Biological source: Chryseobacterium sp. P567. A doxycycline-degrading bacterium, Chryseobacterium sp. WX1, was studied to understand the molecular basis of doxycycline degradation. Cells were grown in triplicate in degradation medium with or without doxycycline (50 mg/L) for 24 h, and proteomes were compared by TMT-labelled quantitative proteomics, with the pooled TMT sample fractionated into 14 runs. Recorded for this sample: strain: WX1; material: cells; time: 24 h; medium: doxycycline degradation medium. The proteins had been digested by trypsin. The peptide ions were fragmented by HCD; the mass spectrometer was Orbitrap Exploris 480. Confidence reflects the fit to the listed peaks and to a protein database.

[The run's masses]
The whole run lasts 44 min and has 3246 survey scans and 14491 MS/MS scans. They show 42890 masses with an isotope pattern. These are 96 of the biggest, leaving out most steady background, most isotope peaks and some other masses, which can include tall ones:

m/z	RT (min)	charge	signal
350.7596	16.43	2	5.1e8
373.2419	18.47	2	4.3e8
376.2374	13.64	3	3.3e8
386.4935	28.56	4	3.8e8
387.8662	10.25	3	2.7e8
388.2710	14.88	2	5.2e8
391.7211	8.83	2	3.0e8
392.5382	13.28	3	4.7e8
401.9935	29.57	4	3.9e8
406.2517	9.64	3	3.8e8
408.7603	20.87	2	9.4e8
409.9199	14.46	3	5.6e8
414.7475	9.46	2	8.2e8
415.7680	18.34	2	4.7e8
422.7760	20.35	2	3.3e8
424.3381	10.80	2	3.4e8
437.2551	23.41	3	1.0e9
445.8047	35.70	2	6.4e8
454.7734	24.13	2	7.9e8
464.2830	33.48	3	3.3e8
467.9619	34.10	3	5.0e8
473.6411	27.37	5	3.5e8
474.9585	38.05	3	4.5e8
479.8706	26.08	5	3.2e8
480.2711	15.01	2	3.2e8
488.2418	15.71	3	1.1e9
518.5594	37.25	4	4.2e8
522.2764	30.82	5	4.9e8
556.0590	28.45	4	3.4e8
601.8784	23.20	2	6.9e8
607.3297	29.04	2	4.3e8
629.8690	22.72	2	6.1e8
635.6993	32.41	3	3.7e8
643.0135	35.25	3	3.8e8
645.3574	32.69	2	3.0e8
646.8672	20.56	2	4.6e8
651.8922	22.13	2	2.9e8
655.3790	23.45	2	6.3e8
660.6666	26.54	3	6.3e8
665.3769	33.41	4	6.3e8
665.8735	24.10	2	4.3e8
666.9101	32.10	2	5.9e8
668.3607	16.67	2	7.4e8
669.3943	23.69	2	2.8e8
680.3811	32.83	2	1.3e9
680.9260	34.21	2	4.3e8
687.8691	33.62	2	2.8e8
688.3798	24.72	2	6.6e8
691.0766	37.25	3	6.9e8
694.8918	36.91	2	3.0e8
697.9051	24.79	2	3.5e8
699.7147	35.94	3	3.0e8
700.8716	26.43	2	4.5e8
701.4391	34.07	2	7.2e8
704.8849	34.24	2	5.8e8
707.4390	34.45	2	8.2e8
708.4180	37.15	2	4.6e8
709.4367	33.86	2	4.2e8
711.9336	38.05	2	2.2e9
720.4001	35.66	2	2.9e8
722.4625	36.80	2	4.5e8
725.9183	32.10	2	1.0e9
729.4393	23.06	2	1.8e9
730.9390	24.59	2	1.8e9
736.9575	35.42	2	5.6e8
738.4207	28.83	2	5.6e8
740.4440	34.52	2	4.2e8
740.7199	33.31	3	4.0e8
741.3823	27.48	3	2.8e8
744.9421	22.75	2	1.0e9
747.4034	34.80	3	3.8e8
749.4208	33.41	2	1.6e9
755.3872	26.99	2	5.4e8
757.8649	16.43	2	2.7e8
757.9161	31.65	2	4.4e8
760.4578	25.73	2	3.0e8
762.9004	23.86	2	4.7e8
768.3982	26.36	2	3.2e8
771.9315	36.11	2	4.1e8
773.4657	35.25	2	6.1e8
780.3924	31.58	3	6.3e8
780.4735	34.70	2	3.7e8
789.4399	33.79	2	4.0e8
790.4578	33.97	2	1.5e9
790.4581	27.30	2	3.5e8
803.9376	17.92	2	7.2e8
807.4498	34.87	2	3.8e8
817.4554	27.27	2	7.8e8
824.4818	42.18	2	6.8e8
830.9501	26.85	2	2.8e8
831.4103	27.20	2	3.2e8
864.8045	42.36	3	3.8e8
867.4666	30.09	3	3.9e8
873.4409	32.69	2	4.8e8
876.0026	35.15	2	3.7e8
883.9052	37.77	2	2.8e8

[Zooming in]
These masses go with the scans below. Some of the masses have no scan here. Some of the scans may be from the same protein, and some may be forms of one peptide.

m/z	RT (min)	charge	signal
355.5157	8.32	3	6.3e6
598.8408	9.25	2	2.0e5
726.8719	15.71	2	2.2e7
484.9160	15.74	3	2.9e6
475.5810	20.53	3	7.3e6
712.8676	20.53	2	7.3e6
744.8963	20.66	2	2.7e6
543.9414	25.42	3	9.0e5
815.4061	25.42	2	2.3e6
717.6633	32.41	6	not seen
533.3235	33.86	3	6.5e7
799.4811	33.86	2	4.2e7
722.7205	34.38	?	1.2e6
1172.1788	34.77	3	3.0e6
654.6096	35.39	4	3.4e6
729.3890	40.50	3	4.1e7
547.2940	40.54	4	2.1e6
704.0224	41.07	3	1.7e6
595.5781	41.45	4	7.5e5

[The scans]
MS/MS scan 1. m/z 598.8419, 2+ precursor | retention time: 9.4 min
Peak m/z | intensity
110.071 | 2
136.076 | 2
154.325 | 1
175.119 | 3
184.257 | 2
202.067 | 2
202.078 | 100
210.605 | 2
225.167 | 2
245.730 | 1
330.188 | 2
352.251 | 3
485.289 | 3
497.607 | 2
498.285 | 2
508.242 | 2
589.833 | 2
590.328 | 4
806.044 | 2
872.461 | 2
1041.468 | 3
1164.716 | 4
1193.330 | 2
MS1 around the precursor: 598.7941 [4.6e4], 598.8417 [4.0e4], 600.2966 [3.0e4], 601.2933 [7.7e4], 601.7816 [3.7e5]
Best hit: no reliable match

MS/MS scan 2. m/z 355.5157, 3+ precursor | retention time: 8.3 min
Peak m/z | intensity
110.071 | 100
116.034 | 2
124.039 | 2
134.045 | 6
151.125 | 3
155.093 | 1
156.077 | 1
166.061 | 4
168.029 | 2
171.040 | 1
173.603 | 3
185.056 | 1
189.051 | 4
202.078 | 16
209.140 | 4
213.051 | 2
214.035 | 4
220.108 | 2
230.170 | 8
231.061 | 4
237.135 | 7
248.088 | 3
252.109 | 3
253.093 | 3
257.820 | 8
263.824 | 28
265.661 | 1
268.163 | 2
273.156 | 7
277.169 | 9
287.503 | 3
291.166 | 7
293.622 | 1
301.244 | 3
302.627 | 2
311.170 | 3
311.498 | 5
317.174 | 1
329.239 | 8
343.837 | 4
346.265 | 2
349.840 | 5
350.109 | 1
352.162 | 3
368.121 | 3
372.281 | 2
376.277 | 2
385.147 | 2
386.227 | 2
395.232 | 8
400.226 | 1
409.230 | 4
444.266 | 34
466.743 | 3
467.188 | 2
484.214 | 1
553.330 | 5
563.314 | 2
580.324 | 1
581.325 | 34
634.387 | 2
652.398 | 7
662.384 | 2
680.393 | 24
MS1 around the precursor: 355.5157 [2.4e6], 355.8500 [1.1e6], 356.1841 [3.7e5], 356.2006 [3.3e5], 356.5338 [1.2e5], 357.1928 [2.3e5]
Best hit: [+229.1629]-VDHVHND 99%
Explained peaks: imm H at 110.07; b2 at 444.27; b3 at 581.33; b4 at 680.39; tag ion at 230.17; b1 at 329.24; b3++ at 291.17; int HV at 237.14; a4 at 652.40; y1 at 134.05; a3 at 553.33; parent-NH3+++ at 349.84; b5++ at 409.23; int HV-CO at 209.14; y2-NH3 at 231.06; int DH at 253.09; y3-NH3 at 368.12; int HN at 252.11; a1 at 301.24; int DHV at 352.16; y2 at 248.09; b4-H2O at 662.38; y3 at 385.15; b3-H2O at 563.31; y1-H2O at 116.03; y5-NH3++ at 302.63; y4-NH3 at 467.19; b5-H2O++ at 400.23; y4 at 484.21

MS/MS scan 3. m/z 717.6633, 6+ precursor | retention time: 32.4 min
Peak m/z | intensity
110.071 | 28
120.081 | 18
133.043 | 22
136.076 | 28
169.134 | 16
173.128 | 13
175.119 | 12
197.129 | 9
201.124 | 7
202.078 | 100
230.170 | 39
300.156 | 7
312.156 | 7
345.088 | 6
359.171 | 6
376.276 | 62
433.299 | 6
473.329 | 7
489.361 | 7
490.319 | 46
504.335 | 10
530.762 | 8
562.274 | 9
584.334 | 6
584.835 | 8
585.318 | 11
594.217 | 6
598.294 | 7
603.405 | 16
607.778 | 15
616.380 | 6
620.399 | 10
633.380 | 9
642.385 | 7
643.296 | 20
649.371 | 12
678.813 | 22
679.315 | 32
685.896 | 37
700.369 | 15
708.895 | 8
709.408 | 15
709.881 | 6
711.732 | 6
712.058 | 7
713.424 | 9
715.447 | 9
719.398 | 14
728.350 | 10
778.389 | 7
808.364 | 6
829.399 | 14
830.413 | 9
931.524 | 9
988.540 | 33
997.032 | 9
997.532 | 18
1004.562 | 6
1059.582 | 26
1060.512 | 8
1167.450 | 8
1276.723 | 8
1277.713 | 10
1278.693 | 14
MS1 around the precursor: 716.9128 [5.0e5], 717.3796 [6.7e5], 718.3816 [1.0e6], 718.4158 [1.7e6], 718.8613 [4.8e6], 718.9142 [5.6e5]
Best hit: [+229.1629]-GFHEEPQC[+57.0215]AAVC[+57.0215]PVDC[+57.0215]C[+57.0215]VPDEDHVESEEALLNK[+229.1629] with an M+2 precursor 90%
Explained peaks: y1 at 376.28; y2 at 490.32; tag ion at 230.17; b10++ M+1 at 679.32; imm H at 110.07; b10++ at 678.81; imm C(cam) at 133.04; b9++ at 643.30; imm F at 120.08; y3 at 603.41; b8++ at 607.78; b4 at 700.37; b5 at 829.40; b11++ at 728.35; int PVD at 312.16; b12++ at 808.36; int PDEDH at 594.22

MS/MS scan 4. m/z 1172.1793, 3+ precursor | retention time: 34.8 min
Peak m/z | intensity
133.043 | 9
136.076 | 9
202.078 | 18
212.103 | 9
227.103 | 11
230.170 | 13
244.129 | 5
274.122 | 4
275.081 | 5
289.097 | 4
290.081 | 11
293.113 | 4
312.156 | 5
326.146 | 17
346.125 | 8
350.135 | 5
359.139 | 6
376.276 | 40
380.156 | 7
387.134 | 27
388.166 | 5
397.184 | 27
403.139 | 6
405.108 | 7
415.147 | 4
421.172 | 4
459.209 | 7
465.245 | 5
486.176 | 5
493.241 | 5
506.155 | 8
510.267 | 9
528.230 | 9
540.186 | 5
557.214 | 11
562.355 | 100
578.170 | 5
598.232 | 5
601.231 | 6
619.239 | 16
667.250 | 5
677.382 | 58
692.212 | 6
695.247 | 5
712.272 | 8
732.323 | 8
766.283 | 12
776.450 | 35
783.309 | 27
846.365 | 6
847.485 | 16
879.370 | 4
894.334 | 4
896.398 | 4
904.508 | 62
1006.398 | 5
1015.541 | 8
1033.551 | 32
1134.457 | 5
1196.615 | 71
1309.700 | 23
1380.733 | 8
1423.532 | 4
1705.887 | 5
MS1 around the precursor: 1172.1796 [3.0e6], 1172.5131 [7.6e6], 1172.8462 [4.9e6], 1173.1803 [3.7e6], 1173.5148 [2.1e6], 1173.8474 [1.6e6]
Best hit: ITDEC[+57.0215]INC[+57.0215]GAC[+57.0215]EPEC[+57.0215]PNNAIYEGAVDWK[+229.1629] 99%
Explained peaks: y2 at 562.36; y8 at 1196.62; y6 at 904.51; y3 at 677.38; y1 at 376.28; y4 at 776.45; y7 at 1033.55; int PNNA at 397.18; int C[+57.0215]EP at 387.13; y9 at 1309.70; int PNN at 326.15; b5 at 619.24; y5 at 847.49; tag ion at 230.17; int EC[+57.0215] at 290.08; int EP at 227.10; int PNNAI at 510.27; int PN at 212.10; imm Y at 136.08; imm C(cam) at 133.04; y7-H2O at 1015.54; int TDEC[+57.0215] at 506.16; int PEC[+57.0215]PNN at 712.27; b6 at 732.32; y10 at 1380.73; int TDE at 346.13; int DEC[+57.0215] at 405.11; b4 at 459.21; int NC[+57.0215]GA at 403.14; b7 at 846.37; b5-H2O at 601.23; b8 at 1006.40; b3-H2O at 312.16; y13 at 1705.89; b10 at 1134.46; int NC[+57.0215] at 275.08; int YEG at 350.14; int C[+57.0215]PNN at 486.18; int PEC[+57.0215]PN at 598.23; int C[+57.0215]IN at 388.17; int YE at 293.11; int C[+57.0215]GA at 289.10; b12 at 1423.53; int YEGA at 421.17; int C[+57.0215]I at 274.12

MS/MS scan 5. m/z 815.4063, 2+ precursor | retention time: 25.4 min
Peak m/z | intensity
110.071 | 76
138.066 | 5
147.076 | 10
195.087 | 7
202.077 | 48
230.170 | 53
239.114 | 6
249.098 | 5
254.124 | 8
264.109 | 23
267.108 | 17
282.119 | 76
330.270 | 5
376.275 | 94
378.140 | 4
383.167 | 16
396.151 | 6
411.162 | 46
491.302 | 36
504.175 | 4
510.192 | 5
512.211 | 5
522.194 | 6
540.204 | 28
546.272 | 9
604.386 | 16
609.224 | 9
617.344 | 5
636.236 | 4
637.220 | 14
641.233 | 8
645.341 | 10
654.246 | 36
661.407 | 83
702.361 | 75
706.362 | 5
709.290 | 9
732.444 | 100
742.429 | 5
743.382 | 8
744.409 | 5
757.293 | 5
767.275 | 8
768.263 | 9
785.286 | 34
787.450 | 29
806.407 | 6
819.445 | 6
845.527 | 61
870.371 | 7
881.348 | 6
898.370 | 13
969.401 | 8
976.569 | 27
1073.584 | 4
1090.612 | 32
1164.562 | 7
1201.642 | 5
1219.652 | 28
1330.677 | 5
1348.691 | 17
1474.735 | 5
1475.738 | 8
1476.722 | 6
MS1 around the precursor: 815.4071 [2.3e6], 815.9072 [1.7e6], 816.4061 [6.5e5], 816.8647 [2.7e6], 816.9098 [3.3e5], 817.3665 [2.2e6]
Best hit: SGHEENMLAGIDK[+229.1629] 99%
Explained peaks: y5 at 732.44; y1 at 376.28; y4 at 661.41; b3 at 282.12; imm H at 110.07; y6 at 845.53; tag ion at 230.17; b4 at 411.16; b6 at 654.25; y2 at 491.30; b7 at 785.29; y8 at 1090.61; b5 at 540.20; y9 at 1219.65; y7 at 976.57; b3-H2O at 264.11; y10 at 1348.69; int HE at 267.11; a4 at 383.17; y3 at 604.39; b6-NH3 at 637.22; b8 at 898.37; b7-NH3 at 768.26; y11++ at 743.38; b9 at 969.40; b7-H2O at 767.28; a3 at 254.12; int GH at 195.09; a8 at 870.37; parent-H2O++ at 806.41; b5-H2O at 522.19; b8-NH3 at 881.35; int HEE at 396.15; int HE-CO at 239.11; y9-H2O at 1201.64; a5 at 512.21; int HEEN at 510.19; int HE-H2O at 249.10; a7 at 757.29; y10-H2O at 1330.68; b6-H2O at 636.24; int HEE-H2O at 378.14; y8-NH3 at 1073.58; int EENM at 504.18

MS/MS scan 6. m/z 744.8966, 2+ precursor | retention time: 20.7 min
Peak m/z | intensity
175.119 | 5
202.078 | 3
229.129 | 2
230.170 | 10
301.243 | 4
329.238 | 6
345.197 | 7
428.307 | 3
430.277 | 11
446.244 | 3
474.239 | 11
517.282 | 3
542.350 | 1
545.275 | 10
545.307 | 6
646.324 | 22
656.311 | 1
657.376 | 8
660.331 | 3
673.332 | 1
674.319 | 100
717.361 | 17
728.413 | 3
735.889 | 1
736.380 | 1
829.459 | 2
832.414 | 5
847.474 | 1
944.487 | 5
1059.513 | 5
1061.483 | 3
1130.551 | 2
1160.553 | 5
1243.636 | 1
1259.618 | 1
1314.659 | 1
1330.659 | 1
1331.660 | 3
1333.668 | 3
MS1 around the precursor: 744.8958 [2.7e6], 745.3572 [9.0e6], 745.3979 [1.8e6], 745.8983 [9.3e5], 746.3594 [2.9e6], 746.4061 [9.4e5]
Best hit: [+229.1629]-VVNDATN[+0.9840]DALAR 99%
Explained peaks: y4 at 430.28; tag ion at 230.17; b4 at 657.38; b1 at 329.24; y5 at 545.31; y1 at 175.12; y8 at 832.41; b7 at 944.49; b8 at 1059.51; y11 at 1160.55; a1 at 301.24; b2 at 428.31; b5 at 728.41; y6 at 660.33; y10 at 1061.48; b9 at 1130.55; b6 at 829.46; y2-NH3 at 229.13; parent-NH3++ at 736.38; parent-H2O++ at 735.89; b3 at 542.35; b10 at 1243.64

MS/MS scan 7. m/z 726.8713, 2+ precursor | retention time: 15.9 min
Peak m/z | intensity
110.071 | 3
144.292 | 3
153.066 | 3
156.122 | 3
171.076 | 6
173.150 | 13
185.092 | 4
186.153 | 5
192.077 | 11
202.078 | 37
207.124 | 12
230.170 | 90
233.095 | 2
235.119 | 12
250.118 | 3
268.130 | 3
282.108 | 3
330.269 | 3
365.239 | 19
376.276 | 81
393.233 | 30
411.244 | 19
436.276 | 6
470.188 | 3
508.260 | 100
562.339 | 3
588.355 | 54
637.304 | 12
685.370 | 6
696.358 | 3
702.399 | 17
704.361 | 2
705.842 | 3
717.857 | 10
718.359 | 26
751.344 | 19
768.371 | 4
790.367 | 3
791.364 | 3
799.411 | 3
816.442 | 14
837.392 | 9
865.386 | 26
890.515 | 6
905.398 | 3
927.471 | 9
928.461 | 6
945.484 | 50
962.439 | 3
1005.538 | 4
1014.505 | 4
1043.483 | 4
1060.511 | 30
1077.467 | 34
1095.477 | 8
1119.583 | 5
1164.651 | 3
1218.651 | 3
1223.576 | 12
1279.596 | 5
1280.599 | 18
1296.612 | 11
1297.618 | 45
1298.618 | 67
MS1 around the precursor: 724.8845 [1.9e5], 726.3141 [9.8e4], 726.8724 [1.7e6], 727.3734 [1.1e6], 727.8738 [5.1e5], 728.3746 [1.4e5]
Best hit: [+229.1629]-YN[+0.9840]ENNPDK[+229.1629] 99%
Explained peaks: b2 at 508.26; tag ion at 230.17; y1 at 376.28; y3 at 588.36; y6 at 945.48; b7 at 1077.47; b1 at 393.23; y7 at 1060.51; parent-NH3++ at 718.36; b5 at 865.39; a1 at 365.24; b4 at 751.34; y4 at 702.40; y5 at 816.44; b3 at 637.30; y6-H2O at 927.47; a5 at 837.39; y4-NH3 at 685.37; y6-NH3 at 928.46; y7-NH3 at 1043.48; y5-NH3 at 799.41; b6 at 962.44

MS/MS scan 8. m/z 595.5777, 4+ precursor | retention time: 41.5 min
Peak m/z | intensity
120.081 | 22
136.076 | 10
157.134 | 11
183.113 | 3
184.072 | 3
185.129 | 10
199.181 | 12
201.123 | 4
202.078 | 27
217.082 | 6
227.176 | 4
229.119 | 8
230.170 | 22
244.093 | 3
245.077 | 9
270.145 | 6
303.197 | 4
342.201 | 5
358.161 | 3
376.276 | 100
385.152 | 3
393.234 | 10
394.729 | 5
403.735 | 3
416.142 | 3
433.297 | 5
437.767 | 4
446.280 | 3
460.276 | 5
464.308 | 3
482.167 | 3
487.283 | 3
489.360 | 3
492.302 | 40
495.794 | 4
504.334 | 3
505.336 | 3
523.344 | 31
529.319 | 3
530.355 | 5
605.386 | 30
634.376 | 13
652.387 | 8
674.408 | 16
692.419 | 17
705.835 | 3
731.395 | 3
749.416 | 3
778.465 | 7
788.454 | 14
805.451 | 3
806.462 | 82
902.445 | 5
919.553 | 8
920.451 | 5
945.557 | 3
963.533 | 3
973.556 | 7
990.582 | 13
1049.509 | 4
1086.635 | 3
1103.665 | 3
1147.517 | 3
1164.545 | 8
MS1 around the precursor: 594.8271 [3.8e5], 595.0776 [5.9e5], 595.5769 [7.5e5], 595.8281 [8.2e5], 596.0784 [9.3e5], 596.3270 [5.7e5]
Best hit: [+229.1629]-YVISNIALID[-18.0106]ENGNEFK[+229.1629] 35% or [+229.1629]-YVISNIALIDENGNE[-18.0106]FK[+229.1629] 30% or [+229.1629]-YVISNIALIDE[-18.0106]NGNEFK[+229.1629] 15%
Same sequence; the site is what is uncertain.
Explained peaks under the best match: y1 at 376.28; b5 at 806.46; b2 at 492.30; y2 at 523.34; b3 at 605.39; imm F at 120.08; tag ion at 230.17; b4 at 692.42; b4-H2O at 674.41; b5-H2O at 788.45; b7 at 990.58; y3-H2O at 634.38; int LI-CO at 199.18; int IA-CO at 157.13; b1 at 393.23; int IA at 185.13; imm Y at 136.08; y3 at 652.39; b6 at 919.55; b7-NH3 at 973.56; a5 at 778.47; int IS at 201.12; int LI at 227.18; y7-NH3 at 1049.51; b8 at 1103.67; y2-H2O at 505.34; int EN at 244.09; a2 at 464.31; int IS-H2O at 183.11; b8-NH3 at 1086.64

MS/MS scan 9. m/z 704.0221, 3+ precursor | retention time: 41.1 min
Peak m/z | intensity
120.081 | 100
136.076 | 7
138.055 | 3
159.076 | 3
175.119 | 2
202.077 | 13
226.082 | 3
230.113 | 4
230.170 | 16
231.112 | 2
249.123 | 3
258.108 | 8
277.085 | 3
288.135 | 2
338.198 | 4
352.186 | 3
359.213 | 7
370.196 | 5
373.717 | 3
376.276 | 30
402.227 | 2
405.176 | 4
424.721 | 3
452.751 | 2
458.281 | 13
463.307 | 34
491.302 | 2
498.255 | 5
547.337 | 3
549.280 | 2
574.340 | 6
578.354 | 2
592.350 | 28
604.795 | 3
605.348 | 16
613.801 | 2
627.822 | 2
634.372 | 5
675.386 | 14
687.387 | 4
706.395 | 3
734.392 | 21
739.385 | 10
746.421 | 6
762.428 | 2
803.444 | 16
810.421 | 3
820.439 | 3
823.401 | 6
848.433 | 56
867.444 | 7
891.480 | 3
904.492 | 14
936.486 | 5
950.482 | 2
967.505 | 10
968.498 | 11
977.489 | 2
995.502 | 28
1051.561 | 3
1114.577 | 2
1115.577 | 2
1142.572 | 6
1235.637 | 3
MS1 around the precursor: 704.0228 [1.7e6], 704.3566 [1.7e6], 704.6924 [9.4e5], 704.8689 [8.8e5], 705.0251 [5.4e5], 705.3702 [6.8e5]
Best hit: [+229.1629]-EVFESFFQGAM[+15.9949]ESK[+229.1629] 99%
Explained peaks: imm F at 120.08; y2 at 463.31; y1 at 376.28; y7 at 995.50; y3 at 592.35; b4 at 734.39; b3 at 605.35; tag ion at 230.17; y6-CH4SO at 803.44; y4-CH4SO at 675.39; b2 at 458.28; b6 at 968.50; y4 at 739.39; y6 at 867.44; b1 at 359.21; y3-H2O at 574.34; y5-CH4SO at 746.42; y8 at 1142.57; y7++ at 498.26; y4++ at 370.20; y4-CH4SO++ at 338.20; int M[+15.9949]E at 277.09; y5 at 810.42; a4 at 706.40; y7-H2O at 977.49; b6-H2O at 950.48

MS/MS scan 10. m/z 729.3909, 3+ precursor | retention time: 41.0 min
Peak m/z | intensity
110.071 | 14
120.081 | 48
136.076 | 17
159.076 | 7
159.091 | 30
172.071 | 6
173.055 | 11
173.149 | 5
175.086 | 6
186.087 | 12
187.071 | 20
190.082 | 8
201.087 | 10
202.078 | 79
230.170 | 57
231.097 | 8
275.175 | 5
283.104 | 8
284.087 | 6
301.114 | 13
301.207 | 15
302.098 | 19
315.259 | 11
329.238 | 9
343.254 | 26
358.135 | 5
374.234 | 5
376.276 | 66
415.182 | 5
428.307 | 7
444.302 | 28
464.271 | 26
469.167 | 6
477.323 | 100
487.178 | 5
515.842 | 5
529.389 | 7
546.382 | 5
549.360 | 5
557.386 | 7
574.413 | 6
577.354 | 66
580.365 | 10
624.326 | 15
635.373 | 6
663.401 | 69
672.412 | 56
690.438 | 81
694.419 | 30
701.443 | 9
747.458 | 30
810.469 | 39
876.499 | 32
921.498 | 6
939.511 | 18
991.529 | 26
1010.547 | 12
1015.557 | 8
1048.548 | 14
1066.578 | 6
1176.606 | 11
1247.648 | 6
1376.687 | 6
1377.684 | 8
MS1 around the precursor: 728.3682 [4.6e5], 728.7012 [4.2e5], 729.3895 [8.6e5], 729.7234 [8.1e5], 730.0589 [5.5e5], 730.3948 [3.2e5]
Best hit: [+229.1629]-AYLLGQ[+0.9840]DGQAEFWTK[+229.1629] 99%
Explained peaks: y2 at 477.32; b4 at 690.44; y3 at 663.40; y1 at 376.28; b3 at 577.35; tag ion at 230.17; imm F at 120.08; y4 at 810.47; b6 at 876.50; imm W at 159.09; b5 at 747.46; b7 at 991.53; b2 at 464.27; int GQ[+0.9840] at 187.07; int GQ[+0.9840]D at 302.10; y5 at 939.51; imm Y at 136.08; b1 at 301.21; b8 at 1048.55; int DGQ at 301.11; y6 at 1010.55; int GQ at 186.09; b9 at 1176.61; int DG at 173.06; int AE at 201.09; b11 M+1 at 1377.68; int GQ[+0.9840]-CO at 159.08; b10 at 1247.65; b11 at 1376.69; y5-H2O at 921.50; int LGQ[+0.9840]D at 415.18; a3 at 549.36

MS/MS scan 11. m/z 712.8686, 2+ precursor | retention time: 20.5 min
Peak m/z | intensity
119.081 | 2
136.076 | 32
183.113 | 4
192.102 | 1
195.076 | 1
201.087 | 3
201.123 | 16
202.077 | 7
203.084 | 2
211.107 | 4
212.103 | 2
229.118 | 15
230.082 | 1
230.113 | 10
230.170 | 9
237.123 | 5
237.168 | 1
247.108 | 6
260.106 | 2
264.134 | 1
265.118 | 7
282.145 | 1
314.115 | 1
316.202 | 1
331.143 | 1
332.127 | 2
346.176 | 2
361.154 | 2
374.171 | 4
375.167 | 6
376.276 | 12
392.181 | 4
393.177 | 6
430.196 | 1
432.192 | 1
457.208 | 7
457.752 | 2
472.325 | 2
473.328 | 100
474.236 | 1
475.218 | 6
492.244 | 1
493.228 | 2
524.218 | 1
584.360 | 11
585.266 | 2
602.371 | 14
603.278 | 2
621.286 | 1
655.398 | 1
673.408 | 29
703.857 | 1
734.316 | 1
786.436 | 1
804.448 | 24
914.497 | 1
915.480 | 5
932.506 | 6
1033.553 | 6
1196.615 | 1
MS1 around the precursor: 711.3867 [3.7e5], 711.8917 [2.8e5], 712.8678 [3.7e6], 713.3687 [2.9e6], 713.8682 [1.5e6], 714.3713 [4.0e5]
Best hit: EVYTQMAEPK[+229.1629] 99%
Explained peaks: y2 at 473.33; imm Y at 136.08; y4 at 673.41; y5 at 804.45; a2 at 201.12; b2 at 229.12; y3 at 602.37; y1 at 376.28; y3-H2O at 584.36; int TQ at 230.11; tag ion at 230.17; int YT at 265.12; y6 at 932.51; b4-H2O at 475.22; int YT-H2O at 247.11; y7 at 1033.55; int YTQ-H2O at 375.17; int YTQ at 393.18; y6-NH3 at 915.48; int YT-CO at 237.12; b3-H2O at 374.17; b3 at 392.18; b2-H2O at 211.11; int AE at 201.09; int TQM at 361.15; b5-H2O at 603.28; y6-H2O++ at 457.75; int QM at 260.11; b4 at 493.23; int MA at 203.08; int MAE at 332.13; int TQ-H2O at 212.10; parent-H2O++ at 703.86; y6-H2O at 914.50; int QMA at 331.14; y5-H2O at 786.44; b6-H2O at 734.32; y8 at 1196.62; int MAE-H2O at 314.12; int TQMA at 432.19; y4-H2O at 655.40; int VYTQ at 492.24; int YTQM at 524.22; b5 at 621.29

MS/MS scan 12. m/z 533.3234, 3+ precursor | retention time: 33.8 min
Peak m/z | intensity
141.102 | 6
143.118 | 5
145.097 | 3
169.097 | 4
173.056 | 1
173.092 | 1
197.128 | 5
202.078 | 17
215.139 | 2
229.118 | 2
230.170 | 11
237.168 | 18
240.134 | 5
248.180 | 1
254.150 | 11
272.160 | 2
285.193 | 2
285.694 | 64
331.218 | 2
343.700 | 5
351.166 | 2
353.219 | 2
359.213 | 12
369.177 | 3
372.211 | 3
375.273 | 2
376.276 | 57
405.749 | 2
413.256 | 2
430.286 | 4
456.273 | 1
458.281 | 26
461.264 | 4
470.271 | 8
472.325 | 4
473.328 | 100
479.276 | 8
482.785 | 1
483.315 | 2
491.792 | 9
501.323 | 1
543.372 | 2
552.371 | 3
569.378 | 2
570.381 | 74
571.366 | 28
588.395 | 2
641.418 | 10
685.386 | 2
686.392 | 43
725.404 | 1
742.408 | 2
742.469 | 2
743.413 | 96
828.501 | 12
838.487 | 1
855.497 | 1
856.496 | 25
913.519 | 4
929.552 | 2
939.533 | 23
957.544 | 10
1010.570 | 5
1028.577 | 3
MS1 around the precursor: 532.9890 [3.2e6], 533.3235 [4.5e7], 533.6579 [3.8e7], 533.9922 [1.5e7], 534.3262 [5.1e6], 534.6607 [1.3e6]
Best hit: [+229.1629]-EVLDGLTAPPK[+229.1629] 99%
Explained peaks: y2 at 473.33; b5 at 743.41; y3 at 570.38; y3++ at 285.69; y1 at 376.28; b4 at 686.39; b3 at 571.37; b2 at 458.28; b6 at 856.50; b7-H2O at 939.53; y2++ at 237.17; a6 at 828.50; b1 at 359.21; tag ion at 230.17; int GLT-H2O at 254.15; y4 at 641.42; b7 at 957.54; int AP-CO at 141.10; int LT-H2O at 197.13; b8-H2O at 1010.57; a2 at 430.29; int AP at 169.10; y3-H2O at 552.37; b8 at 1028.58; int TA-CO at 145.10; a7 at 929.55; int LD at 229.12; a3 at 543.37; a1 at 331.22; y5 at 742.47; int LT at 215.14; int GLT at 272.16; b6-H2O at 838.49; int DG at 173.06; int TA at 173.09; b5-H2O at 725.40

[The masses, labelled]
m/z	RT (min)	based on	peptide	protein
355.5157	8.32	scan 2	[+229.1629]-VDHVHND	Copper-binding protein MbnP-like domain-containing protein (A0A411DNM6)
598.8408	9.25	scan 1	unassigned	-
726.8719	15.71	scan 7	[+229.1629]-YN[+0.9840]ENNPDK[+229.1629]	Copper-binding protein MbnP-like domain-containing protein (A0A411DNM6)
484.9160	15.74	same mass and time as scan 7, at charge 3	[+229.1629]-YN[+0.9840]ENNPDK[+229.1629]	Copper-binding protein MbnP-like domain-containing protein (A0A411DNM6)
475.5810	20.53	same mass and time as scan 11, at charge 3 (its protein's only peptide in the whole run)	EVYTQMAEPK[+229.1629]	nuoB (rests on one peptide)
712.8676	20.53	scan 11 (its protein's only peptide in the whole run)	EVYTQMAEPK[+229.1629]	nuoB (rests on one peptide)
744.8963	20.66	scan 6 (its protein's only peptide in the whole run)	[+229.1629]-VVNDATN[+0.9840]DALAR	hemB (rests on one peptide)
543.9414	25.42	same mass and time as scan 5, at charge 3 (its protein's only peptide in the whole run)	SGHEENMLAGIDK[+229.1629]	lipB (rests on one peptide)
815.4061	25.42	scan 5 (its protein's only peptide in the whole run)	SGHEENMLAGIDK[+229.1629]	lipB (rests on one peptide)
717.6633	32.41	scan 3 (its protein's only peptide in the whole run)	[+229.1629]-GFHEEPQC[+57.0215]AAVC[+57.0215]PVDC[+57.0215]C[+57.0215]VPDEDHVESEEALLNK[+229.1629] with an M+2 precursor	4Fe-4S dicluster domain-containing protein (A0A1Z3VZB9) (rests on one peptide)
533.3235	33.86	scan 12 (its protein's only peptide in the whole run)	[+229.1629]-EVLDGLTAPPK[+229.1629]	MBL fold metallo-hydrolase (A0AAD0YX05) (rests on one peptide)
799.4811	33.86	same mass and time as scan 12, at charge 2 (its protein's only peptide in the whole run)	[+229.1629]-EVLDGLTAPPK[+229.1629]	MBL fold metallo-hydrolase (A0AAD0YX05) (rests on one peptide)
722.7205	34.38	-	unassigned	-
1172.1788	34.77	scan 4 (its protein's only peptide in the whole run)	ITDEC[+57.0215]INC[+57.0215]GAC[+57.0215]EPEC[+57.0215]PNNAIYEGAVDWK[+229.1629]	4Fe-4S dicluster domain-containing protein (A0A1Z3VZB9) (rests on one peptide)
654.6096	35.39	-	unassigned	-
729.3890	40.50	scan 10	[+229.1629]-AYLLGQ[+0.9840]DGQAEFWTK[+229.1629]	Copper-binding protein MbnP-like domain-containing protein (A0A411DNM6)
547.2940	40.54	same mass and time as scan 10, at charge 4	[+229.1629]-AYLLGQ[+0.9840]DGQAEFWTK[+229.1629]	Copper-binding protein MbnP-like domain-containing protein (A0A411DNM6)
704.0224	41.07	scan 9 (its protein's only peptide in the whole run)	[+229.1629]-EVFESFFQGAM[+15.9949]ESK[+229.1629]	N-acetyltransferase (A0AAD0YQC6) (rests on one peptide)
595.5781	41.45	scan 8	[+229.1629]-YVISNIALID[-18.0106]ENGNEFK[+229.1629] (site uncertain)	Copper-binding protein MbnP-like domain-containing protein (A0A411DNM6)

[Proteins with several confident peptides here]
- Scans 2, 7, 8 and 10: 4 peptides of Copper-binding protein MbnP-like domain-containing protein (EU348_12590, A0A411DNM6, Chryseobacterium indologenes). These scans cover residues 75-99, 139-153 and 270-276 of its 276 residues.
- Scans 3 and 4: 2 peptides of 4Fe-4S dicluster domain-containing protein (EG352_01620, A0A1Z3VZB9, Chryseobacterium indologenes). These scans cover residues 5-32 and 77-109 of its 116 residues.